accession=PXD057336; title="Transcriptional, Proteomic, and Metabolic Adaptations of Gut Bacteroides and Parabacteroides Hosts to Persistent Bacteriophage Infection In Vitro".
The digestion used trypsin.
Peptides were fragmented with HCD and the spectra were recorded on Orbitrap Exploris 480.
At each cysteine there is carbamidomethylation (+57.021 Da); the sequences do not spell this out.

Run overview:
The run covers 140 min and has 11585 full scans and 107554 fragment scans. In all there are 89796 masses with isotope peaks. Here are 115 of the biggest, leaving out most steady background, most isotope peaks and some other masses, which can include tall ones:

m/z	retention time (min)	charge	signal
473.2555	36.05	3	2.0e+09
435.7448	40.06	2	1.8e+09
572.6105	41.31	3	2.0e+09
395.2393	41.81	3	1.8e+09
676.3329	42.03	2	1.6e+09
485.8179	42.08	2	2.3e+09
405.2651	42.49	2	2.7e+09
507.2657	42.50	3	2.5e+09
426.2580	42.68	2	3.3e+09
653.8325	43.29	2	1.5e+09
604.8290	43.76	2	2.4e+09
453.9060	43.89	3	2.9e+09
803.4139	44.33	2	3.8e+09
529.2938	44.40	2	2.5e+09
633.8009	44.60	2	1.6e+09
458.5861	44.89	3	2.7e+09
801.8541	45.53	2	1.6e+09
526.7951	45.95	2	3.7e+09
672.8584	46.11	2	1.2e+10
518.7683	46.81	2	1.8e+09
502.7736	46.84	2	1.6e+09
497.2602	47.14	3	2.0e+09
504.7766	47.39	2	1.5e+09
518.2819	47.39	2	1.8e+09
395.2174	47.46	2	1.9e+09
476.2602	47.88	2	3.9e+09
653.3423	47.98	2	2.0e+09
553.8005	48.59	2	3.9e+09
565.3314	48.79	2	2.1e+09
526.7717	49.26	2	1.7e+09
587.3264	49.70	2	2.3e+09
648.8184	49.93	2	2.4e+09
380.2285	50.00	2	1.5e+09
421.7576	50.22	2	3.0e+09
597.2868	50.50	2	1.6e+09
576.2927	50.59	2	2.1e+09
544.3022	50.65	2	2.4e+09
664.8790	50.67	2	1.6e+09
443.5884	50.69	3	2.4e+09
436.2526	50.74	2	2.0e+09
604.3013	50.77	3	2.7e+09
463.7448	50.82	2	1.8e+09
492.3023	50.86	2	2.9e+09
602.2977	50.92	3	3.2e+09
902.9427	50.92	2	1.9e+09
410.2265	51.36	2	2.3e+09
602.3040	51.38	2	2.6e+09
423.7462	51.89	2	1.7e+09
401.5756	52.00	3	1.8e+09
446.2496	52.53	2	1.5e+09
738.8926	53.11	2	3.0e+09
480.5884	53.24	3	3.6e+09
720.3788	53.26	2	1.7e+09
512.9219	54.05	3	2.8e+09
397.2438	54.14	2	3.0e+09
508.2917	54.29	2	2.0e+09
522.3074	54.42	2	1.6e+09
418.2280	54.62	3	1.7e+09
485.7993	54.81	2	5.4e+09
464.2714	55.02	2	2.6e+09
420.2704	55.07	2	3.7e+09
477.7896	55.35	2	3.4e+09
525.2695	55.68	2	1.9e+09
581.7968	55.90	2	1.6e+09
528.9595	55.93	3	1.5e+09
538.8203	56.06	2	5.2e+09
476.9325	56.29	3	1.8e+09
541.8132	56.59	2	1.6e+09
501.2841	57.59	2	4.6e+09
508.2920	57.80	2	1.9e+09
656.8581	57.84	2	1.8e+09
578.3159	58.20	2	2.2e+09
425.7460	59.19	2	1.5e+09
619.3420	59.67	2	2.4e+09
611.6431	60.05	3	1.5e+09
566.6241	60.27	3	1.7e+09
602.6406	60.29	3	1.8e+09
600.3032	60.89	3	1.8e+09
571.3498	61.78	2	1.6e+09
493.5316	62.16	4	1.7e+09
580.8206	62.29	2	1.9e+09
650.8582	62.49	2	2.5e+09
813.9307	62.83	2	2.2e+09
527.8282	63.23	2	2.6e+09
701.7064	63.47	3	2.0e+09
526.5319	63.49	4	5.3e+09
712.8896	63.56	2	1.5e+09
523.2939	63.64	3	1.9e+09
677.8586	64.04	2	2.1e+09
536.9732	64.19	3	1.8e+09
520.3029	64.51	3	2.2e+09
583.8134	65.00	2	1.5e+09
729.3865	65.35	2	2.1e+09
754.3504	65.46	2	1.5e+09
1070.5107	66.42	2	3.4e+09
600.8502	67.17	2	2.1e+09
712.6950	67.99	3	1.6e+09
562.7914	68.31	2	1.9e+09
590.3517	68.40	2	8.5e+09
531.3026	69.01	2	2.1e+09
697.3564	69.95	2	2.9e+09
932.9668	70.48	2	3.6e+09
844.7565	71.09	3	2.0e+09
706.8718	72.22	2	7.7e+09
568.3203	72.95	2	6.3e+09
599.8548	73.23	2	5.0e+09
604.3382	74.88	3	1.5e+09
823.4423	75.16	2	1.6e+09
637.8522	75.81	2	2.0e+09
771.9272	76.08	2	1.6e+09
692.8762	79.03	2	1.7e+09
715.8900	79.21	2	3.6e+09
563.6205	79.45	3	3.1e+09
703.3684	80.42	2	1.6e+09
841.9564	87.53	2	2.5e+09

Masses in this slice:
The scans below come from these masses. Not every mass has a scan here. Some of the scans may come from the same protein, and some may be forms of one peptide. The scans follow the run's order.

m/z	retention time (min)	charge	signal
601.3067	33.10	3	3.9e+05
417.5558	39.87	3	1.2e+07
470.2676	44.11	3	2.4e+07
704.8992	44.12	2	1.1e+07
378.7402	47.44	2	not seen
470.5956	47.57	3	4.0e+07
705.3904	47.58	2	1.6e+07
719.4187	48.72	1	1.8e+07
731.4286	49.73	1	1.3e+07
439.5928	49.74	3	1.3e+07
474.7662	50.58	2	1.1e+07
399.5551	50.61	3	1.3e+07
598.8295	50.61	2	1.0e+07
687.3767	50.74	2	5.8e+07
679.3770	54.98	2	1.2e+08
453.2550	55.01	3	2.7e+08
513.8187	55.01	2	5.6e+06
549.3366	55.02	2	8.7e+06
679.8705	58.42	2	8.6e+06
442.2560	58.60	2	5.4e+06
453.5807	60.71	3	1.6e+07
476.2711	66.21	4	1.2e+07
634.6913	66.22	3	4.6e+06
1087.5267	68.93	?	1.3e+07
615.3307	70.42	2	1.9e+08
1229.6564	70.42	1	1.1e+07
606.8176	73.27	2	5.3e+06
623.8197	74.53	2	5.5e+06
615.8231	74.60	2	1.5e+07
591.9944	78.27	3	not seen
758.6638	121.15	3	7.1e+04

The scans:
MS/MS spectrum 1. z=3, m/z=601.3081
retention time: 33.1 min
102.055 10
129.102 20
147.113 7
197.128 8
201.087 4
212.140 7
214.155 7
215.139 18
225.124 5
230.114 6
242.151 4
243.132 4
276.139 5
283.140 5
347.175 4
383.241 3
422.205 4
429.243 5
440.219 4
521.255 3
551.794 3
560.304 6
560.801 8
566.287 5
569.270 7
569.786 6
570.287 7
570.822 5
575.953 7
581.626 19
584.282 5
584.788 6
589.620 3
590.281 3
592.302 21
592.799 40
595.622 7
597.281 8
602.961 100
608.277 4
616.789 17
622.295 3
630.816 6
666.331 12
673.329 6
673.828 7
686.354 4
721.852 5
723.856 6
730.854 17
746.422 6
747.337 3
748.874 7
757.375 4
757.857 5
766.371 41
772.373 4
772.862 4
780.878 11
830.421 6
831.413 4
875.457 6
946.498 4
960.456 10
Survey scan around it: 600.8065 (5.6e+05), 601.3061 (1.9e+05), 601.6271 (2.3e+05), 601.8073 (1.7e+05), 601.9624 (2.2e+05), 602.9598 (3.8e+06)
Shortlist:
  LNAEAATANAITATNEAR (high, 90%)
Source protein: Uncharacterized protein (ERS852560_02504, A0A174W1G2, Parabacteroides distasonis)
Ions assigned: 102.055 -> immonium E, 566.287 -> y(11)^2, 570.287 -> b(6), 590.281 -> y(5), 595.622 -> prec-NH3^3, 875.457 -> y(8), 946.498 -> y(9)

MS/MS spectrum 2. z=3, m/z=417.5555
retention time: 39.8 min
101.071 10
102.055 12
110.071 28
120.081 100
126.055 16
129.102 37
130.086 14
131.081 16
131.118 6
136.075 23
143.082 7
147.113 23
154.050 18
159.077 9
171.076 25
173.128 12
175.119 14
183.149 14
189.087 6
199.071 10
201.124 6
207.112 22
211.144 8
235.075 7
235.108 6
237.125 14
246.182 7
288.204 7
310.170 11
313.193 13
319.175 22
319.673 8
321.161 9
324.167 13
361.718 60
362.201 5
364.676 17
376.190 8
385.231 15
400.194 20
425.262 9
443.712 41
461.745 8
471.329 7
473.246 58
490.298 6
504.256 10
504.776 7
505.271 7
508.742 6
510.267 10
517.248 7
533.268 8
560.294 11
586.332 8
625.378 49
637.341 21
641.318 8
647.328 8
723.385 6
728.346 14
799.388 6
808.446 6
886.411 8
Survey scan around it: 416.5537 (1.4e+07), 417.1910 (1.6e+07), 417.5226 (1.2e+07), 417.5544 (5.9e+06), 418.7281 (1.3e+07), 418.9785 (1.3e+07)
Shortlist:
  QSLAQHLPSGGR (high, 90%)
Source protein: Nucleotidyltransferase domain-containing protein (DWZ95_13470, A0A415N7F4, Bacteroides intestinalis)
Ions assigned: 101.071 -> a(1), 110.071 -> immonium H, 175.119 -> y(1), 199.071 -> b(2)-NH3, 237.125 -> y(5)^2, 324.167 -> b(6)-H2O^2, 362.201 -> y(7)^2, 376.190 -> y(4), 461.745 -> y(9)^2, 473.246 -> y(5), 510.267 -> b(10)^2, 586.332 -> y(6), 647.328 -> b(6)-H2O, 723.385 -> y(7)
Looks chimeric with: ESFSASHNGWK, charge 3, m/z 417.19; its peaks: 147.113 -> y(1), 504.256 -> y(4), 641.318 -> y(5), 728.346 -> y(6), 799.388 -> y(7), 886.411 -> y(8)

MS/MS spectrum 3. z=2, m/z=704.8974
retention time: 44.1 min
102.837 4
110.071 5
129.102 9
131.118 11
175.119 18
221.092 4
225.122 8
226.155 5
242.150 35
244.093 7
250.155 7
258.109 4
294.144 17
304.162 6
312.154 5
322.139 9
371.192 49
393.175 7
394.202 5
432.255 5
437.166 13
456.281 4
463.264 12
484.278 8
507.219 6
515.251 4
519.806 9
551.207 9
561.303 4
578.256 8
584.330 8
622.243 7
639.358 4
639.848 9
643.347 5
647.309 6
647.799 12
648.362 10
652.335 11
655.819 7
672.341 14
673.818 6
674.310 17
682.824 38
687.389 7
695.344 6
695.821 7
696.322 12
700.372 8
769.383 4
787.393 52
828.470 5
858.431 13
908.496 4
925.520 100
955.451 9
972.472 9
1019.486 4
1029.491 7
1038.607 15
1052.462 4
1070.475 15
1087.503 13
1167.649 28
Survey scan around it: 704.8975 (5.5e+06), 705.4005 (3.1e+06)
Shortlist:
  LQELPKNSNPIR (very high, 99%)
Source protein: Small ribosomal subunit protein uS14 (rpsN, A0A139L2T4, Bacteroides intestinalis)
Ions assigned: 175.119 -> y(1), 225.122 -> b(2)-NH3, 226.155 -> internal-PK, 242.150 -> b(2), 258.109 -> internal-QE, 371.192 -> b(3), 456.281 -> a(4), 463.264 -> y(8)^2, 484.278 -> b(4), 519.806 -> y(9)^2, 561.303 -> b(10)^2, 584.330 -> y(10)^2, 639.358 -> y(11)-H2O^2, 639.848 -> y(11)-NH3^2, 648.362 -> y(11)^2, 700.372 -> y(6), 828.470 -> y(7), 908.496 -> y(8)-NH3, 925.520 -> y(8), 1038.607 -> y(9), 1167.649 -> y(10)

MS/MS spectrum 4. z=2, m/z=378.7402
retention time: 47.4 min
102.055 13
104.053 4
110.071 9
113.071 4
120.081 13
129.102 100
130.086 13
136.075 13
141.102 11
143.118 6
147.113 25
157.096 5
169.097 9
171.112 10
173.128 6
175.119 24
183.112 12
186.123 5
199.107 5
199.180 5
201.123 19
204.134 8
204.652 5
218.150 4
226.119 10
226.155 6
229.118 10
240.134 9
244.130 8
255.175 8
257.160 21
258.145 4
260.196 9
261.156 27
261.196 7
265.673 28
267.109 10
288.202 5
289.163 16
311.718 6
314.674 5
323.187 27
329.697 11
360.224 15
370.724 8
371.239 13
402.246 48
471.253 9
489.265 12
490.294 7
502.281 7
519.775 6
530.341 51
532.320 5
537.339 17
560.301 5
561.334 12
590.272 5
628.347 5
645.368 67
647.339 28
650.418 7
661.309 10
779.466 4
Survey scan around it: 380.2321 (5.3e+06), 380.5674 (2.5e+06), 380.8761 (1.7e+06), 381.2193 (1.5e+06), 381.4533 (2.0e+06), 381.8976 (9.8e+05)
Shortlist:
  KGAAGKPK (high, 90%)
Source protein: SusC/RagA family TonB-linked outer membrane protein (B5E52_01415, A0A1Y4VT84, Bacteroides xylanisolvens)
Ions assigned: 129.102 -> y(1)-H2O, 130.086 -> y(1)-NH3, 147.113 -> y(1), 169.097 -> b(2)-NH3, 186.123 -> b(2), 226.155 -> y(2)-H2O, 240.134 -> b(3)-NH3, 257.160 -> b(3)

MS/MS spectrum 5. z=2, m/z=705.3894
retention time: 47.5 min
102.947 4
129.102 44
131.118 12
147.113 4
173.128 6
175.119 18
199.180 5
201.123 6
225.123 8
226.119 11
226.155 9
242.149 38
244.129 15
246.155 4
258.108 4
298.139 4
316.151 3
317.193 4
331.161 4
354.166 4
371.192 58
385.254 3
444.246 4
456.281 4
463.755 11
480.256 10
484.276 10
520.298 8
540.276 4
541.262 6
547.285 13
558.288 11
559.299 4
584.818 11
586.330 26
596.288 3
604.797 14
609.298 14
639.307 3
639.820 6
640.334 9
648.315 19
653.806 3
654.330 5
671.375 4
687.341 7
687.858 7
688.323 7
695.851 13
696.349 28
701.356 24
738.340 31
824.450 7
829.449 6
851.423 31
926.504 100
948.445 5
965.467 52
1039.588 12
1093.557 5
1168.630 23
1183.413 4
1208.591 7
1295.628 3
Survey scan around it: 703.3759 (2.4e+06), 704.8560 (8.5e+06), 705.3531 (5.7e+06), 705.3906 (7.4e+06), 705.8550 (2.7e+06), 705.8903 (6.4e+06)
Against scan 3, the neutral mass is about 0.98 Da heavier. Shared peaks include scan 3's b(2), b(3), b(4) and y(1). Shifted by that mass, divided by the ion's charge: that scan's y(6) to 701.356, y(7) to 829.449, y(8) to 926.504, y(8)^2 to 463.755, y(9) to 1039.588.
Shortlist:
  LQELPKN[+0.9840]SNPIR (very high, 99%)
Source protein: Small ribosomal subunit protein uS14 (rpsN, A0A139L2T4, Bacteroides intestinalis)
Ions assigned: 175.119 -> y(1), 225.123 -> b(2)-NH3, 226.155 -> internal-PK, 242.149 -> b(2), 244.129 -> internal-KN[+0.9840], 258.108 -> internal-QE, 331.161 -> internal-KN[+0.9840]S, 354.166 -> b(3)-NH3, 371.192 -> b(3), 385.254 -> y(3), 456.281 -> a(4), 463.755 -> y(8)^2, 484.276 -> b(4), 520.298 -> y(9)^2, 584.818 -> y(10)^2, 586.330 -> y(5), 639.307 -> internal-PKN[+0.9840]SNP, 640.334 -> y(11)-NH3^2, 701.356 -> y(6), 824.450 -> b(7), 829.449 -> y(7), 926.504 -> y(8), 1039.588 -> y(9), 1168.630 -> y(10)

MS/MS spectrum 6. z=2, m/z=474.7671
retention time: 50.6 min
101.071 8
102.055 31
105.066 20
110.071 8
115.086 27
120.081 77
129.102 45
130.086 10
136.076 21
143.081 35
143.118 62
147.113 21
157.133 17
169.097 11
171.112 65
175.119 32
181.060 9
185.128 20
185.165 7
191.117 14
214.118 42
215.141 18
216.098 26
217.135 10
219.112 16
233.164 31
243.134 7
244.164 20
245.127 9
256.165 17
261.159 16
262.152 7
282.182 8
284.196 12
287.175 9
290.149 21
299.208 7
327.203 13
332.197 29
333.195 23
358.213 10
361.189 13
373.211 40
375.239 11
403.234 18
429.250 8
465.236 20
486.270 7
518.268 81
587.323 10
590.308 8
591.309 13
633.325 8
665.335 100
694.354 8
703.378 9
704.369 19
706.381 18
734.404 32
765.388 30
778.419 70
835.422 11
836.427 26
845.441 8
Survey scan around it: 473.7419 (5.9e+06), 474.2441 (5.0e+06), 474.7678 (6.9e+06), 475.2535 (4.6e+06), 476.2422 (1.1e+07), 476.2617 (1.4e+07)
Shortlist:
  AVLFGSQAR (moderate, 75%)
Source protein: Nucleotidyltransferase domain-containing protein (DWZ95_13470, A0A415N7F4, Bacteroides intestinalis), if the peptide is right
Ions assigned: 101.071 -> immonium Q, 120.081 -> immonium F, 143.118 -> a(2), 171.112 -> b(2), 175.119 -> y(1), 284.196 -> b(3), 518.268 -> y(5), 665.335 -> y(6), 703.378 -> b(7), 778.419 -> y(7)
Looks chimeric with: IAAENYLR, charge 2, m/z 475.26; its peaks: 185.128 -> b(2), 256.165 -> b(3), 694.354 -> y(5), 765.388 -> y(6), 836.427 -> y(7)

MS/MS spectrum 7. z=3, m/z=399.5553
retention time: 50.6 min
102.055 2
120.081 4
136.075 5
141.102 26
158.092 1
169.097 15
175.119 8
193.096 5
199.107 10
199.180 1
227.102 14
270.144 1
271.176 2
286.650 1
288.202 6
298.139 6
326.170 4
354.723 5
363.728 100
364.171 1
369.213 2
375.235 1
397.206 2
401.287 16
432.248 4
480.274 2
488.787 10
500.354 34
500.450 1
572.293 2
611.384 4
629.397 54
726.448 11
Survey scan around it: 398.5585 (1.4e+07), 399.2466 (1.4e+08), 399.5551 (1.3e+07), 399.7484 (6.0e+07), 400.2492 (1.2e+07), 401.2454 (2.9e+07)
Shortlist:
  GYIRQFGISR (high, 90%)
Source protein: Small ribosomal subunit protein uS14 (rpsN, A0A139L2T4, Bacteroides intestinalis)
Ions assigned: 120.081 -> immonium F, 136.075 -> immonium Y, 158.092 -> y(1)-NH3, 175.119 -> y(1), 193.096 -> a(2), 375.235 -> y(3), 432.248 -> y(4), 480.274 -> y(8)-NH3^2, 488.787 -> y(8)^2
Looks chimeric with: APEVILR, charge 2, m/z 399.25; its peaks: 169.097 -> b(2), 288.202 -> y(2), 298.139 -> b(3), 397.206 -> b(4), 401.287 -> y(3), 500.354 -> y(4), 629.397 -> y(5), 726.448 -> y(6)

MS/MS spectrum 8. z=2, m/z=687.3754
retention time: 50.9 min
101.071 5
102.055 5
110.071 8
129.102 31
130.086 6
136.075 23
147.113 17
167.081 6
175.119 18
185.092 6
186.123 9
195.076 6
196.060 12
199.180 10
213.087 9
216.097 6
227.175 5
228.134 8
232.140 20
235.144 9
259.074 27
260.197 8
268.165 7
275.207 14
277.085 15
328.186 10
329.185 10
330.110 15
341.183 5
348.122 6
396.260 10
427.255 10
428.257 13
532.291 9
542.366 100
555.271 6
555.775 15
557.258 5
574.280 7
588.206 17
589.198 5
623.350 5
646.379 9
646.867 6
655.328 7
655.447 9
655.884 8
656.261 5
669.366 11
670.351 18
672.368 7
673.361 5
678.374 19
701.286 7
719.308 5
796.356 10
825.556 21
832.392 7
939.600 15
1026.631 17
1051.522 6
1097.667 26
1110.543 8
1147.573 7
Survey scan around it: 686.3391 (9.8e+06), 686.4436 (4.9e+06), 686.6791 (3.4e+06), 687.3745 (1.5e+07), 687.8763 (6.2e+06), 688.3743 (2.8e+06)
Shortlist:
  EM[+15.9949]ASNGLIPGIKK (very high, 99%)
Source protein: Small ribosomal subunit protein uS14 (rpsN, A0A139L2T4, Bacteroides intestinalis)
Ions assigned: 102.055 -> a(1), 129.102 -> y(1)-H2O, 130.086 -> y(1)-NH3, 147.113 -> y(1), 199.180 -> internal-LI-CO, 213.087 -> b(2)-CH4SO, 227.175 -> internal-LI, 259.074 -> b(2)-H2O, 268.165 -> internal-IPG, 275.207 -> y(2), 277.085 -> b(2), 330.110 -> b(3)-H2O, 348.122 -> b(3), 396.260 -> internal-PGIK, 542.366 -> y(5), 588.206 -> b(6)-H2O, 589.198 -> b(6)-NH3, 655.447 -> y(6), 678.374 -> prec-H2O^2, 701.286 -> b(7)-H2O, 719.308 -> b(7), 825.556 -> y(8), 832.392 -> b(8), 939.600 -> y(9), 1026.631 -> y(10), 1097.667 -> y(11)

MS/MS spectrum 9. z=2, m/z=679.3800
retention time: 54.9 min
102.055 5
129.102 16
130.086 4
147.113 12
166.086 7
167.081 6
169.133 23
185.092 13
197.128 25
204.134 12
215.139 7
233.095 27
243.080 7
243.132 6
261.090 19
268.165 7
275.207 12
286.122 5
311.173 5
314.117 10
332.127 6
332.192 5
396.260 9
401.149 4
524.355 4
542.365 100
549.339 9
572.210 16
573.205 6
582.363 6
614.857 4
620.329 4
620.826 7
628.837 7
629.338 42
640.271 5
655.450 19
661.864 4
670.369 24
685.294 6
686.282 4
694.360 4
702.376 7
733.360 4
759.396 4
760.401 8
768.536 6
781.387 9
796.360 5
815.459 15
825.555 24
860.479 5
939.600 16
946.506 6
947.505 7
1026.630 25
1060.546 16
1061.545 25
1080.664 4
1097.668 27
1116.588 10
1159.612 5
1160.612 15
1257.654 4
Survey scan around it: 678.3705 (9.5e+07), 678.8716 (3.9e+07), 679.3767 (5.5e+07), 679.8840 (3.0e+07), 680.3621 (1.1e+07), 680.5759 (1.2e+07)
Compared with scan 8, this peptide measures about 15.99 Da lighter. Shared peaks include that scan's y(1), y(2), y(5), y(6), y(8), y(9), y(10) and y(11). Moved by the same mass: that scan's b(2) to 261.090, b(3) to 332.127.
Shortlist:
  EMASNGLIPGIKK (very high, 99%)
Source protein: Small ribosomal subunit protein uS14 (rpsN, A0A139L2T4, Bacteroides intestinalis)
Ions assigned: 102.055 -> a(1), 129.102 -> y(1)-H2O, 130.086 -> y(1)-NH3, 147.113 -> y(1), 233.095 -> a(2), 243.080 -> b(2)-H2O, 261.090 -> b(2), 268.165 -> internal-IPG, 275.207 -> y(2), 314.117 -> b(3)-H2O, 332.127 -> b(3), 396.260 -> internal-PGIK, 401.149 -> b(4)-H2O, 542.365 -> y(5), 549.339 -> y(11)^2, 572.210 -> b(6)-H2O, 614.857 -> y(12)^2, 655.450 -> y(6), 670.369 -> prec-H2O^2, 685.294 -> b(7)-H2O, 686.282 -> b(7)-NH3, 768.536 -> y(7), 825.555 -> y(8), 939.600 -> y(9), 1026.630 -> y(10), 1097.668 -> y(11)

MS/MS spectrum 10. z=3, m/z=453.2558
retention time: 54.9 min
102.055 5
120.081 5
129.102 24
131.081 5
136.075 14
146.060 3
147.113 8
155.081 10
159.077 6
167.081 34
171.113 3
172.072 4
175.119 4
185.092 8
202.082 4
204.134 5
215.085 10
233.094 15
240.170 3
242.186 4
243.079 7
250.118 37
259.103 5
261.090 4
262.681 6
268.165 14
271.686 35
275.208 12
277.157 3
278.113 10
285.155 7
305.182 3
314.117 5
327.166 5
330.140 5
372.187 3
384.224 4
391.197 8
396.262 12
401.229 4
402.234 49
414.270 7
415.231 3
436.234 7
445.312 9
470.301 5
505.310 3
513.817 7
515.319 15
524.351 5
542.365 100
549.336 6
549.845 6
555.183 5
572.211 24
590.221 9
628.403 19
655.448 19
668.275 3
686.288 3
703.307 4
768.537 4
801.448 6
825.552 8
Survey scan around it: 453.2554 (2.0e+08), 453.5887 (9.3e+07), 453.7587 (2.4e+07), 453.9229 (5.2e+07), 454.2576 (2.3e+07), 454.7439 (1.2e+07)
Same neutral mass as scan 9, at another charge and at about the same time. Shared peaks include scan 9's b(2), y(1), y(2), y(5), y(6), y(7), y(8) and y(11)^2.
Shortlist:
  EMASNGLIPGIKK (very high, 99%)
Source protein: Small ribosomal subunit protein uS14 (rpsN, A0A139L2T4, Bacteroides intestinalis)
Ions assigned: 102.055 -> a(1), 129.102 -> y(1)-H2O, 131.081 -> internal-AS-CO, 147.113 -> y(1), 155.081 -> internal-PG, 159.077 -> internal-AS, 171.113 -> internal-GL, 172.072 -> internal-NG, 202.082 -> internal-SN, 233.094 -> a(2), 242.186 -> internal-IK, 243.079 -> b(2)-H2O, 259.103 -> internal-SNG, 261.090 -> b(2), 268.165 -> internal-IPG, 271.686 -> y(5)^2, 275.208 -> y(2), 285.155 -> internal-NGL, 314.117 -> b(3)-H2O, 330.140 -> internal-ASNG, 372.187 -> internal-SNGL, 396.262 -> internal-PGIK, 445.312 -> y(4), 470.301 -> y(9)^2, 513.817 -> y(10)^2, 542.365 -> y(5), 549.336 -> y(11)^2, 572.211 -> b(6)-H2O, 590.221 -> b(6), 655.448 -> y(6), 703.307 -> b(7), 768.537 -> y(7), 825.552 -> y(8)
Looks chimeric with: NYLIPTGK, charge 2, m/z 453.26; its peaks: 204.134 -> y(2), 278.113 -> b(2), 305.182 -> y(3), 391.197 -> b(3), 402.234 -> y(4), 515.319 -> y(5), 628.403 -> y(6)

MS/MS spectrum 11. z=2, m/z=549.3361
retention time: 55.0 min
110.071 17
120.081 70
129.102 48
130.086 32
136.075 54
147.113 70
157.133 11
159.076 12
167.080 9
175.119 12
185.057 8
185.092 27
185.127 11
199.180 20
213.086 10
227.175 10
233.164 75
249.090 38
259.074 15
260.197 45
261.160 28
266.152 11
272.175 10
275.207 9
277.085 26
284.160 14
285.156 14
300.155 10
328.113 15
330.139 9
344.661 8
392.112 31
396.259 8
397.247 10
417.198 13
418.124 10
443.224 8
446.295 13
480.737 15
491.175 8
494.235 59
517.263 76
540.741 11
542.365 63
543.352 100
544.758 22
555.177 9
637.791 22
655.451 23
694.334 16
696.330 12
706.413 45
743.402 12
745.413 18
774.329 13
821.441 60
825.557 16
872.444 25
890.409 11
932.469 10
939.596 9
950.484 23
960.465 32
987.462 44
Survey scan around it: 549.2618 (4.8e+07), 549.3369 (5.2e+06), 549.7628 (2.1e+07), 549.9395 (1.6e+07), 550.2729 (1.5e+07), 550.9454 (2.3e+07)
Compared with scan 9, the neutral mass is about 260.09 Da lighter. Shared peaks include that scan's y(1), y(2), y(5), y(6), y(8) and y(9).
Shortlist:
  ASNGLIPGIKK (very high, 99%)
Source protein: Small ribosomal subunit protein uS14 (rpsN, A0A139L2T4, Bacteroides intestinalis)
Ions assigned: 129.102 -> y(1)-H2O, 130.086 -> y(1)-NH3, 147.113 -> y(1), 159.076 -> b(2), 275.207 -> y(2), 330.139 -> b(4), 443.224 -> b(5), 542.365 -> y(5), 655.451 -> y(6), 825.557 -> y(8), 939.596 -> y(9)

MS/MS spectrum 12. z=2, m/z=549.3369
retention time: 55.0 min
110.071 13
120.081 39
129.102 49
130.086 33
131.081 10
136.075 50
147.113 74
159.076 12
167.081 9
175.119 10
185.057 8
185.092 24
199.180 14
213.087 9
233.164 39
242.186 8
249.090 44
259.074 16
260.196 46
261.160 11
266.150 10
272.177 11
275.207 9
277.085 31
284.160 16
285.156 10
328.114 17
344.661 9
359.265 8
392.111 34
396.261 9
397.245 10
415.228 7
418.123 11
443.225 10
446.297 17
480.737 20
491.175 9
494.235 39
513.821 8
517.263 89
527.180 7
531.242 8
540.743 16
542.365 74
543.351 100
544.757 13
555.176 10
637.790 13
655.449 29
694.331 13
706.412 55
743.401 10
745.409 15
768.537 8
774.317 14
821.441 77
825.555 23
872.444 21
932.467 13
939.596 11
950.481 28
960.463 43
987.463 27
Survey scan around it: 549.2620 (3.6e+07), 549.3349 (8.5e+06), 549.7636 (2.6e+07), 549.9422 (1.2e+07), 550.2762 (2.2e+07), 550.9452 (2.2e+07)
The same precursor as scan 11 and at about the same time. Shared peaks include that scan's b(2), b(5), y(1), y(2), y(5), y(6), y(8) and y(9).
Shortlist:
  ASNGLIPGIKK (very high, 99%)
Source protein: Small ribosomal subunit protein uS14 (rpsN, A0A139L2T4, Bacteroides intestinalis)
Ions assigned: 129.102 -> y(1)-H2O, 130.086 -> y(1)-NH3, 131.081 -> a(2), 147.113 -> y(1), 159.076 -> b(2), 275.207 -> y(2), 415.228 -> a(5), 443.225 -> b(5), 513.821 -> y(10)^2, 542.365 -> y(5), 655.449 -> y(6), 768.537 -> y(7), 825.555 -> y(8), 939.596 -> y(9)

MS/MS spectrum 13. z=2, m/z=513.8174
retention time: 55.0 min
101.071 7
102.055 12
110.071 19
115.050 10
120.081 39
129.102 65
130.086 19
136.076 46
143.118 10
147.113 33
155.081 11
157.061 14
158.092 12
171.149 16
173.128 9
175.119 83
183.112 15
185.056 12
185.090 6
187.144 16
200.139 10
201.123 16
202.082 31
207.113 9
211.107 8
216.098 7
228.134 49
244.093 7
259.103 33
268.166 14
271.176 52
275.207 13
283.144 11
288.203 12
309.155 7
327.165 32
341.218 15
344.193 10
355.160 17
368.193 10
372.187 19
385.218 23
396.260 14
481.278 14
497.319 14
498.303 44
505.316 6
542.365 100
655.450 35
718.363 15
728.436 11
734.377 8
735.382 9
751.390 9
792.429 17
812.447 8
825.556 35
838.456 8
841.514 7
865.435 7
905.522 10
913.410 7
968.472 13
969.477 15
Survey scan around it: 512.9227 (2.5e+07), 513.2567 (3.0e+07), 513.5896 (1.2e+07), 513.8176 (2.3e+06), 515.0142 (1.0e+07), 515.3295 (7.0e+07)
Against scan 11, this peptide measures about 71.04 Da lighter. The two peak together, so the shorter may have broken off the longer in the ion source. Shared peaks include that scan's y(1), y(2), y(5), y(6) and y(8). Moved by the same mass: scan 11's b(4) to 259.103 (b(3) here), b(5) to 372.187 (b(4) here).
Shortlist:
  SNGLIPGIKK (very high, 99%)
Source protein: Small ribosomal subunit protein uS14 (rpsN, A0A139L2T4, Bacteroides intestinalis)
Ions assigned: 129.102 -> y(1)-H2O, 130.086 -> y(1)-NH3, 147.113 -> y(1), 185.056 -> b(2)-NH3, 202.082 -> b(2), 259.103 -> b(3), 268.166 -> internal-IPG, 275.207 -> y(2), 344.193 -> a(4), 355.160 -> b(4)-NH3, 372.187 -> b(4), 396.260 -> internal-PGIK, 542.365 -> y(5), 655.450 -> y(6), 825.556 -> y(8)

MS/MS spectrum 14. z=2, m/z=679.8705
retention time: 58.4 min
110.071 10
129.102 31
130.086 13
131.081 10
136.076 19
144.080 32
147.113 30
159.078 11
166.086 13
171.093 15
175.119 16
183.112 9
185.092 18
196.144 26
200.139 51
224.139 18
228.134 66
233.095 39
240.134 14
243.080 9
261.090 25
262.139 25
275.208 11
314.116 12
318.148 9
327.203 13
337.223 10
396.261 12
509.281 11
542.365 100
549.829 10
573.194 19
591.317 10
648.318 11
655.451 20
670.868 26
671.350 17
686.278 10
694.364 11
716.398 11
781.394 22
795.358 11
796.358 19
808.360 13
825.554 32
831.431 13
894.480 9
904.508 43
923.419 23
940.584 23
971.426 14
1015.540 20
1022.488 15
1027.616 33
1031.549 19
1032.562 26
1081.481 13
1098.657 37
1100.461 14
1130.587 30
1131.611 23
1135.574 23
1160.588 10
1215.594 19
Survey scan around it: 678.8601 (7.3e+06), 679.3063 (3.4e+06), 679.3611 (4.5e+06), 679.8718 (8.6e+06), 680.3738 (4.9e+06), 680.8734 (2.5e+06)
Against scan 10, this peptide measures about 0.98 Da heavier. Recurring here: scan 10's b(2), y(1), y(2), y(5), y(6) and y(8). Shifted by that mass, divided by the ion's charge: that scan's y(11)^2 to 549.829.
Shortlist:
  EMASN[+0.9840]GLIPGIKK (very high, 99%)
Source protein: Small ribosomal subunit protein uS14 (rpsN, A0A139L2T4, Bacteroides intestinalis)
Ions assigned: 129.102 -> y(1)-H2O, 130.086 -> y(1)-NH3, 147.113 -> y(1), 233.095 -> a(2), 243.080 -> b(2)-H2O, 261.090 -> b(2), 275.208 -> y(2), 314.116 -> b(3)-H2O, 396.261 -> internal-PGIK, 542.365 -> y(5), 549.829 -> y(11)^2, 573.194 -> b(6)-H2O, 655.451 -> y(6), 670.868 -> prec-H2O^2, 671.350 -> prec-NH3^2, 686.278 -> b(7)-H2O, 825.554 -> y(8), 940.584 -> y(9), 1027.616 -> y(10), 1098.657 -> y(11)

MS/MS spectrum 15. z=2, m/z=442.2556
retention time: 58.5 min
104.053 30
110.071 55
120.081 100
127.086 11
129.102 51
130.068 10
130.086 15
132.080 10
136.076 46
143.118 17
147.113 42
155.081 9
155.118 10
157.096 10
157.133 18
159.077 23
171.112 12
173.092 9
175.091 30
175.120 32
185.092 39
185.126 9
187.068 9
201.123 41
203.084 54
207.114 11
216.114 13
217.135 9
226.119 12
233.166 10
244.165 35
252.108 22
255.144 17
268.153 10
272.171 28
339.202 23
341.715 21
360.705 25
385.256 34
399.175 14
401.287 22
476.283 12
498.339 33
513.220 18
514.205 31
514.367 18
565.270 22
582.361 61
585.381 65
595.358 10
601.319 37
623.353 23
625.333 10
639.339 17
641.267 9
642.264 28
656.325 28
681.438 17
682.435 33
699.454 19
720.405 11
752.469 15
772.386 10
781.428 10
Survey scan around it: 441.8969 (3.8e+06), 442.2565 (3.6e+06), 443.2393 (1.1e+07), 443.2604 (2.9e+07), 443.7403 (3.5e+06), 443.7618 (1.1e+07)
Shortlist:
  MAVPQLPK (very high, 99%)
Source protein: Occludin (DWX27_09030, A0A412P9M3, Bacteroides intestinalis)
Ions assigned: 104.053 -> immonium M, 129.102 -> y(1)-H2O, 130.086 -> y(1)-NH3, 147.113 -> y(1), 175.091 -> a(2), 203.084 -> b(2), 244.165 -> y(2), 582.361 -> y(5), 752.469 -> y(7)

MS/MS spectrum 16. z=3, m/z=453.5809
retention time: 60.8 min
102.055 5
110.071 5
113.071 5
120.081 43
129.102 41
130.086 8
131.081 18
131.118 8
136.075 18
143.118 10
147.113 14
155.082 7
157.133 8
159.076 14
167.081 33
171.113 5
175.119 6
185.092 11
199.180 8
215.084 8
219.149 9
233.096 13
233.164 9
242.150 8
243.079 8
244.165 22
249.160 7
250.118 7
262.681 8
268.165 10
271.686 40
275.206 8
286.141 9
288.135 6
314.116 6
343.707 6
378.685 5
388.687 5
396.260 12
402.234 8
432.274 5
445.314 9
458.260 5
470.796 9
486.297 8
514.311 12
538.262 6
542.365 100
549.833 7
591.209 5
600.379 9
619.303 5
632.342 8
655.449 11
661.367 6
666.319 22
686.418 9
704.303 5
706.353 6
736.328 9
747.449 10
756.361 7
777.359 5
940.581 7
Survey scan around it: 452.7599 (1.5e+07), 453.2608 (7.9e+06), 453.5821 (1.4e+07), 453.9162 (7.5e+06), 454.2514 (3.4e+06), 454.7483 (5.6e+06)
Same neutral mass as scan 14, in a different charge state, but 2 min later. Shared peaks include that scan's y(1), y(2), y(5), y(6), y(9) and y(11)^2.
Shortlist:
  EMASN[+0.9840]GLIPGIKK (high, 95%)
Source protein: Small ribosomal subunit protein uS14 (rpsN, A0A139L2T4, Bacteroides intestinalis)
Ions assigned: 102.055 -> a(1), 129.102 -> y(1)-H2O, 130.086 -> y(1)-NH3, 147.113 -> y(1), 233.096 -> a(2), 243.079 -> b(2)-H2O, 268.165 -> internal-IPG, 271.686 -> y(5)^2, 275.206 -> y(2), 286.141 -> internal-N[+0.9840]GL, 314.116 -> b(3)-H2O, 396.260 -> internal-PGIK, 445.314 -> y(4), 470.796 -> y(9)^2, 514.311 -> y(10)^2, 542.365 -> y(5), 549.833 -> y(11)^2, 591.209 -> b(6), 655.449 -> y(6), 940.581 -> y(9)

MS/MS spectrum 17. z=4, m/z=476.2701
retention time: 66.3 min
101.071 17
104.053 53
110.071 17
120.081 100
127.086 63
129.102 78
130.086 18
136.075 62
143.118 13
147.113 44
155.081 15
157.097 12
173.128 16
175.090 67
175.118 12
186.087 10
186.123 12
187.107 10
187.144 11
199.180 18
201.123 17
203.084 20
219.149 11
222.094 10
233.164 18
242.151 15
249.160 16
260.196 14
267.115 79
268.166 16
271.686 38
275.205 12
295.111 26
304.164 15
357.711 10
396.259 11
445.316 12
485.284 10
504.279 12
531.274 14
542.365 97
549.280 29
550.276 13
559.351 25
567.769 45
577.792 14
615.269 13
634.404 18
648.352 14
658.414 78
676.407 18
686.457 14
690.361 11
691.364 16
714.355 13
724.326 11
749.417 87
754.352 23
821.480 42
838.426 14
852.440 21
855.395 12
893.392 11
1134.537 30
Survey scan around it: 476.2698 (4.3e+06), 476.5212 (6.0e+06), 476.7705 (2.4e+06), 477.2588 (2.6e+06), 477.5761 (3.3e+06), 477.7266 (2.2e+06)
Relative to scan 10, this peptide measures about 544.31 Da heavier. Recurring here: scan 10's y(1), y(2), y(4), y(5) and y(5)^2. Moved by the same mass: scan 10's b(6) to 1134.537 (b(10) here).
Shortlist:
  IQFREMASNGLIPGIKK (high, 90%)
Source protein: Small ribosomal subunit protein uS14 (rpsN, A0A139L2T4, Bacteroides intestinalis)
Ions assigned: 101.071 -> immonium Q, 104.053 -> immonium M, 120.081 -> immonium F, 129.102 -> y(1)-H2O, 130.086 -> y(1)-NH3, 147.113 -> y(1), 242.151 -> b(2), 268.166 -> internal-IPG, 271.686 -> y(5)^2, 275.205 -> y(2), 396.259 -> internal-PGIK, 445.316 -> y(4), 542.365 -> y(5), 567.769 -> b(10)^2, 1134.537 -> b(10)

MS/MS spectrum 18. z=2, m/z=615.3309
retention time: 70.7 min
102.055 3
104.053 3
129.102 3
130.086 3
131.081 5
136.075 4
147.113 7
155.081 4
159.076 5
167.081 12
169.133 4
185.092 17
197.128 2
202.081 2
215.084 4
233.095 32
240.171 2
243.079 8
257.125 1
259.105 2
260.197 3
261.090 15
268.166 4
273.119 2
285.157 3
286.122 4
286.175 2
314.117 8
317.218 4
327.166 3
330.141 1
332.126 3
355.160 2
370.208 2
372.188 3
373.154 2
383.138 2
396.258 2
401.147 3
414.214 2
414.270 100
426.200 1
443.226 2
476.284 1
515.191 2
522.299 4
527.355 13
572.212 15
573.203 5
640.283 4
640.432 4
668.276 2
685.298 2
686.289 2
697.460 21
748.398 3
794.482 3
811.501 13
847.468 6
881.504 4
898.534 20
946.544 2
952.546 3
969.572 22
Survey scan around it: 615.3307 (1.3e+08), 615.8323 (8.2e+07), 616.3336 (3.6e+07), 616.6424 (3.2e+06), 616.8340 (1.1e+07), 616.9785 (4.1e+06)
Against scan 9, the neutral mass is about 128.10 Da lighter. Recurring here: scan 9's b(2), b(3) and y(1). Shifted by that mass: that scan's y(5) to 414.270 (y(4) here), y(6) to 527.355 (y(5) here), y(7) to 640.432 (y(6) here), y(8) to 697.460 (y(7) here), y(9) to 811.501 (y(8) here).
Shortlist:
  EMASNGLIPGIK (very high, 99%)
Source protein: Small ribosomal subunit protein uS14 (rpsN, A0A139L2T4, Bacteroides intestinalis)
Ions assigned: 102.055 -> a(1), 104.053 -> immonium M, 129.102 -> y(1)-H2O, 130.086 -> y(1)-NH3, 131.081 -> internal-AS-CO, 147.113 -> y(1), 155.081 -> internal-PG, 159.076 -> internal-AS, 202.081 -> internal-SN, 233.095 -> a(2), 243.079 -> b(2)-H2O, 259.105 -> internal-SNG, 260.197 -> y(2), 261.090 -> b(2), 268.166 -> internal-IPG, 273.119 -> internal-ASN, 285.157 -> internal-NGL, 314.117 -> b(3)-H2O, 317.218 -> y(3), 330.141 -> internal-ASNG, 332.126 -> b(3), 372.188 -> internal-SNGL, 396.258 -> y(4)-H2O, 401.147 -> b(4)-H2O, 414.270 -> y(4), 476.284 -> y(10)-H2O^2, 515.191 -> b(5)-H2O, 527.355 -> y(5), 572.212 -> b(6)-H2O, 640.432 -> y(6), 685.298 -> b(7)-H2O, 697.460 -> y(7), 794.482 -> y(8)-NH3, 811.501 -> y(8), 881.504 -> y(9)-NH3, 898.534 -> y(9), 952.546 -> y(10)-NH3, 969.572 -> y(10)

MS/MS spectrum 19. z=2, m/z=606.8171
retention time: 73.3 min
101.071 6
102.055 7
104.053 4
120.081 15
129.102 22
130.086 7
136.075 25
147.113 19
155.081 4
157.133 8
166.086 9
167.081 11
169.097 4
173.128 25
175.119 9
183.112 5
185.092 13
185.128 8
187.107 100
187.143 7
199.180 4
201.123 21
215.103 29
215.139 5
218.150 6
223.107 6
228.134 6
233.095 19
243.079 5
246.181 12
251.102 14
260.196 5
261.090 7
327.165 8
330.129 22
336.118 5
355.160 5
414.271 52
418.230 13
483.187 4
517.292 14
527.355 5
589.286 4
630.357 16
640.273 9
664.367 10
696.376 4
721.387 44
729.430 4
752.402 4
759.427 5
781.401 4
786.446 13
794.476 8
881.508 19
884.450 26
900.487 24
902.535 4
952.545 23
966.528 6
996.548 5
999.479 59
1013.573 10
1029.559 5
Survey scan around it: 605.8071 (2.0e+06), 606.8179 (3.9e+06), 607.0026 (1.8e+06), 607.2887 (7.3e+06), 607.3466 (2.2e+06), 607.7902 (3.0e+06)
Compared with scan 18, the neutral mass is about 17.03 Da lighter. Shared peaks include that scan's b(2), y(1), y(2), y(4) and y(5). Shifted by that mass: that scan's y(8) to 794.476, y(9) to 881.508, y(10) to 952.545.
Shortlist:
  EMASN[-17.0265]GLIPGIK (moderate, 70%)
Source protein: Small ribosomal subunit protein uS14 (rpsN, A0A139L2T4, Bacteroides intestinalis), if the peptide is right
Ions assigned: 102.055 -> a(1), 104.053 -> immonium M, 129.102 -> y(1)-H2O, 130.086 -> y(1)-NH3, 147.113 -> y(1), 233.095 -> a(2), 243.079 -> b(2)-H2O, 260.196 -> y(2), 261.090 -> b(2), 355.160 -> internal-SN[-17.0265]GL, 414.271 -> y(4), 527.355 -> y(5), 794.476 -> y(8), 881.508 -> y(9), 952.545 -> y(10)

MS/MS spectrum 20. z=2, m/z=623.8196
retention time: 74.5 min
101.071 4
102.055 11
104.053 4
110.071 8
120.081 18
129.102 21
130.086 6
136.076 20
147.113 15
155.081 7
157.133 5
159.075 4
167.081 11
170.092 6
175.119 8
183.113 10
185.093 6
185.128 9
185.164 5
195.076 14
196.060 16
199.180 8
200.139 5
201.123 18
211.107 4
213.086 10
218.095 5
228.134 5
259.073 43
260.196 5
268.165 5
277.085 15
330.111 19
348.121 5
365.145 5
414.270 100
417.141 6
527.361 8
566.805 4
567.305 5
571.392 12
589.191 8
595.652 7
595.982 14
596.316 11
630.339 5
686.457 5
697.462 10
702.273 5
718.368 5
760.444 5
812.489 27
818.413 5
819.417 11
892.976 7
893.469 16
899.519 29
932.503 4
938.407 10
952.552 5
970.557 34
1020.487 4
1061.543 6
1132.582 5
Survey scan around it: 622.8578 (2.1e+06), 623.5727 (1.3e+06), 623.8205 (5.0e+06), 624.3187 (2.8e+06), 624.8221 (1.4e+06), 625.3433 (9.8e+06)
Compared with scan 18, the neutral mass is about 16.98 Da heavier. Recurring here: that scan's y(1), y(2), y(4) and y(7).
Shortlist:
  EM[+15.9949]ASN[+0.9840]GLIPGIK (very high, 99%)
Source protein: Small ribosomal subunit protein uS14 (rpsN, A0A139L2T4, Bacteroides intestinalis)
Ions assigned: 102.055 -> a(1), 104.053 -> immonium M, 129.102 -> y(1)-H2O, 130.086 -> y(1)-NH3, 147.113 -> y(1), 155.081 -> internal-PG, 159.075 -> internal-AS, 213.086 -> b(2)-CH4SO, 259.073 -> b(2)-H2O, 260.196 -> y(2), 268.165 -> internal-IPG, 277.085 -> b(2), 330.111 -> b(3)-H2O, 348.121 -> b(3), 414.270 -> y(4), 417.141 -> b(4)-H2O, 589.191 -> b(6)-H2O, 697.462 -> y(7), 702.273 -> b(7)-H2O, 812.489 -> y(8), 899.519 -> y(9), 952.552 -> y(10)-H2O, 970.557 -> y(10)

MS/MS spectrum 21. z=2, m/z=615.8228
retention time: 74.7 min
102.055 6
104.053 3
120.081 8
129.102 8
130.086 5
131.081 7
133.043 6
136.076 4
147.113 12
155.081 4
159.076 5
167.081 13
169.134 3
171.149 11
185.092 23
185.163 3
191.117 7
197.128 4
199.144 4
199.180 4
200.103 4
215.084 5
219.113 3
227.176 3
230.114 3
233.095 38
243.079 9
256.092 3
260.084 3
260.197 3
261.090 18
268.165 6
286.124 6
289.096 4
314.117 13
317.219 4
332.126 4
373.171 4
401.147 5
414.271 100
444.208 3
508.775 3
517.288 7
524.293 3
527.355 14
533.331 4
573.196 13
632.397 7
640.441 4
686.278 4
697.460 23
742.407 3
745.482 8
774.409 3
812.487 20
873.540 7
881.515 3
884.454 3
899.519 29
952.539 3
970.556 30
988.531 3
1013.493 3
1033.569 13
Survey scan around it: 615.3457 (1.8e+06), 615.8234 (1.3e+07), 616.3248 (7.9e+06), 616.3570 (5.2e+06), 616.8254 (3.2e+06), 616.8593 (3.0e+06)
Relative to scan 18, the neutral mass is about 0.98 Da heavier. Recurring here: scan 18's b(3), y(1), y(2), y(3), y(4), y(5), y(6) and y(7). Moved by the same mass: that scan's y(8) to 812.487, y(9) to 899.519, y(10) to 970.556.
Shortlist:
  EMASN[+0.9840]GLIPGIK (very high, 99%)
Source protein: Small ribosomal subunit protein uS14 (rpsN, A0A139L2T4, Bacteroides intestinalis)
Ions assigned: 102.055 -> a(1), 104.053 -> immonium M, 129.102 -> y(1)-H2O, 130.086 -> y(1)-NH3, 131.081 -> internal-AS-CO, 147.113 -> y(1), 155.081 -> internal-PG, 159.076 -> internal-AS, 199.180 -> internal-LI-CO, 227.176 -> internal-LI, 233.095 -> a(2), 243.079 -> b(2)-H2O, 260.197 -> y(2), 261.090 -> b(2), 268.165 -> internal-IPG, 314.117 -> b(3)-H2O, 317.219 -> y(3), 332.126 -> b(3), 373.171 -> internal-SN[+0.9840]GL, 401.147 -> b(4)-H2O, 414.271 -> y(4), 527.355 -> y(5), 573.196 -> b(6)-H2O, 640.441 -> y(6), 686.278 -> b(7)-H2O, 697.460 -> y(7), 812.487 -> y(8), 881.515 -> y(9)-H2O, 899.519 -> y(9), 952.539 -> y(10)-H2O, 970.556 -> y(10)

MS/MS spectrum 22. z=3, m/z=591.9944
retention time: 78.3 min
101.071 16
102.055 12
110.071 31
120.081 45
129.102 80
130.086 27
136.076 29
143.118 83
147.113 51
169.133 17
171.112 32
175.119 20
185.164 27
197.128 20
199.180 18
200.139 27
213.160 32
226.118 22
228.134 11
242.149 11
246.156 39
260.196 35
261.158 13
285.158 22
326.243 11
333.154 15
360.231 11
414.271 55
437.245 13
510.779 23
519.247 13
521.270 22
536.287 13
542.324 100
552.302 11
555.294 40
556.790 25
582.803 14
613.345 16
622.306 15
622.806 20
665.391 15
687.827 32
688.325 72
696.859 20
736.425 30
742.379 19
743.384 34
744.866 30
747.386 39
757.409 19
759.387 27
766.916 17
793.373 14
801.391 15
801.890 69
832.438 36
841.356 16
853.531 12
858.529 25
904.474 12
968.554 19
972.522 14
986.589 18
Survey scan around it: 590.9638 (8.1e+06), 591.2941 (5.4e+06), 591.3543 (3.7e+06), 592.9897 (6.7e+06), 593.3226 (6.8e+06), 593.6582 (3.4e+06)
Against scan 17, this peptide measures about 128.09 Da lighter. The peaks in common include that scan's b(2) and y(1). Moved by the same mass: scan 17's y(5) to 414.271 (y(4) here).
Shortlist:
  IQFREMASNGLIPGIK (high, 90%)
Source protein: Small ribosomal subunit protein uS14 (rpsN, A0A139L2T4, Bacteroides intestinalis)
Ions assigned: 101.071 -> immonium Q, 102.055 -> immonium E, 120.081 -> immonium F, 129.102 -> y(1)-H2O, 130.086 -> y(1)-NH3, 147.113 -> y(1), 242.149 -> b(2), 260.196 -> y(2), 414.271 -> y(4), 766.916 -> y(14)^2
Looks chimeric with: LGLTKEDFHAIYELK, charge 3, m/z 592.99; its peaks: 171.112 -> b(2), 552.302 -> y(4), 736.425 -> y(6), 757.409 -> b(7), 904.474 -> b(8)

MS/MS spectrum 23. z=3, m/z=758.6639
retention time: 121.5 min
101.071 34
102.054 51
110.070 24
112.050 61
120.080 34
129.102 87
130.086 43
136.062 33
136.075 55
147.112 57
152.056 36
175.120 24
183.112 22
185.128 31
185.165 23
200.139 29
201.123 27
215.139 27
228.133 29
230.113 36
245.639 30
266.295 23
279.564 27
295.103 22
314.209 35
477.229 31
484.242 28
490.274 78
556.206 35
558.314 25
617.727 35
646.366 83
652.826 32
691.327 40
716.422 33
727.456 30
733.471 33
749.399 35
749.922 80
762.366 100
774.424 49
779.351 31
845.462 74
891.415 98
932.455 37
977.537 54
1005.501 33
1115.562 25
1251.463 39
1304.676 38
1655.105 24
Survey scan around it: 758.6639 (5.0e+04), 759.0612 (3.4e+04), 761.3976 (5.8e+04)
Shortlist: no confident match

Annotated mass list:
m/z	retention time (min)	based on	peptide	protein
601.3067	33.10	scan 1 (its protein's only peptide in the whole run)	LNAEAATANAITATNEAR	Uncharacterized protein (A0A174W1G2) (rests on one peptide)
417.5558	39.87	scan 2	QSLAQHLPSGGR	Nucleotidyltransferase domain-containing protein (A0A415N7F4)
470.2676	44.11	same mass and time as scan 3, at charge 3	LQELPKNSNPIR	rpsN
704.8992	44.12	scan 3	LQELPKNSNPIR	rpsN
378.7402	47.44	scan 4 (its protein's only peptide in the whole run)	KGAAGKPK	SusC/RagA family TonB-linked outer membrane protein (A0A1Y4VT84) (rests on one peptide)
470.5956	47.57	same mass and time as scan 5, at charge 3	LQELPKN[+0.9840]SNPIR	rpsN
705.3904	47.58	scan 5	LQELPKN[+0.9840]SNPIR	rpsN
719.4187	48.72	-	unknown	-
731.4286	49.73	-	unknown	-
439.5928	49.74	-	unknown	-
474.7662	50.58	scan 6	AVLFGSQAR (uncertain)	Nucleotidyltransferase domain-containing protein (A0A415N7F4), if the peptide is right
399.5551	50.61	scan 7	GYIRQFGISR	rpsN
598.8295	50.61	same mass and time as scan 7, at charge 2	GYIRQFGISR	rpsN
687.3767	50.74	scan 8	EM[+15.9949]ASNGLIPGIKK	rpsN
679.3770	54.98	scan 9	EMASNGLIPGIKK	rpsN
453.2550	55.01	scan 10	EMASNGLIPGIKK	rpsN
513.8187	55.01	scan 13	SNGLIPGIKK	rpsN
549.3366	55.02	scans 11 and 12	ASNGLIPGIKK	rpsN
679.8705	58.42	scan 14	EMASN[+0.9840]GLIPGIKK	rpsN
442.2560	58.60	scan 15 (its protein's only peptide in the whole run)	MAVPQLPK	Occludin (A0A412P9M3) (rests on one peptide)
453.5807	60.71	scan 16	EMASN[+0.9840]GLIPGIKK	rpsN
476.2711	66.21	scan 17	IQFREMASNGLIPGIKK	rpsN
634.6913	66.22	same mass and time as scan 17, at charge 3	IQFREMASNGLIPGIKK	rpsN
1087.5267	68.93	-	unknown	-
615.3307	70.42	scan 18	EMASNGLIPGIK	rpsN
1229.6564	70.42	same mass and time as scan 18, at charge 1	EMASNGLIPGIK	rpsN
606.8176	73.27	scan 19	EMASN[-17.0265]GLIPGIK (uncertain)	rpsN, if the peptide is right
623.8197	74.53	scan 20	EM[+15.9949]ASN[+0.9840]GLIPGIK	rpsN
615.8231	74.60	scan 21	EMASN[+0.9840]GLIPGIK	rpsN
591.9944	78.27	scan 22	IQFREMASNGLIPGIK	rpsN
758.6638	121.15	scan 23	unknown	-

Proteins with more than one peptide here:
- Scans 3, 5, 7, 8, 9, 10, 11, 12, 13, 14, 16, 17, 18, 20, 21 and 22: 8 peptides of Small ribosomal subunit protein uS14 (rpsN, A0A139L2T4, Bacteroides intestinalis). These scans cover residues 46-57 and 70-96 of its 99 residues. Scan 19 may belong here too.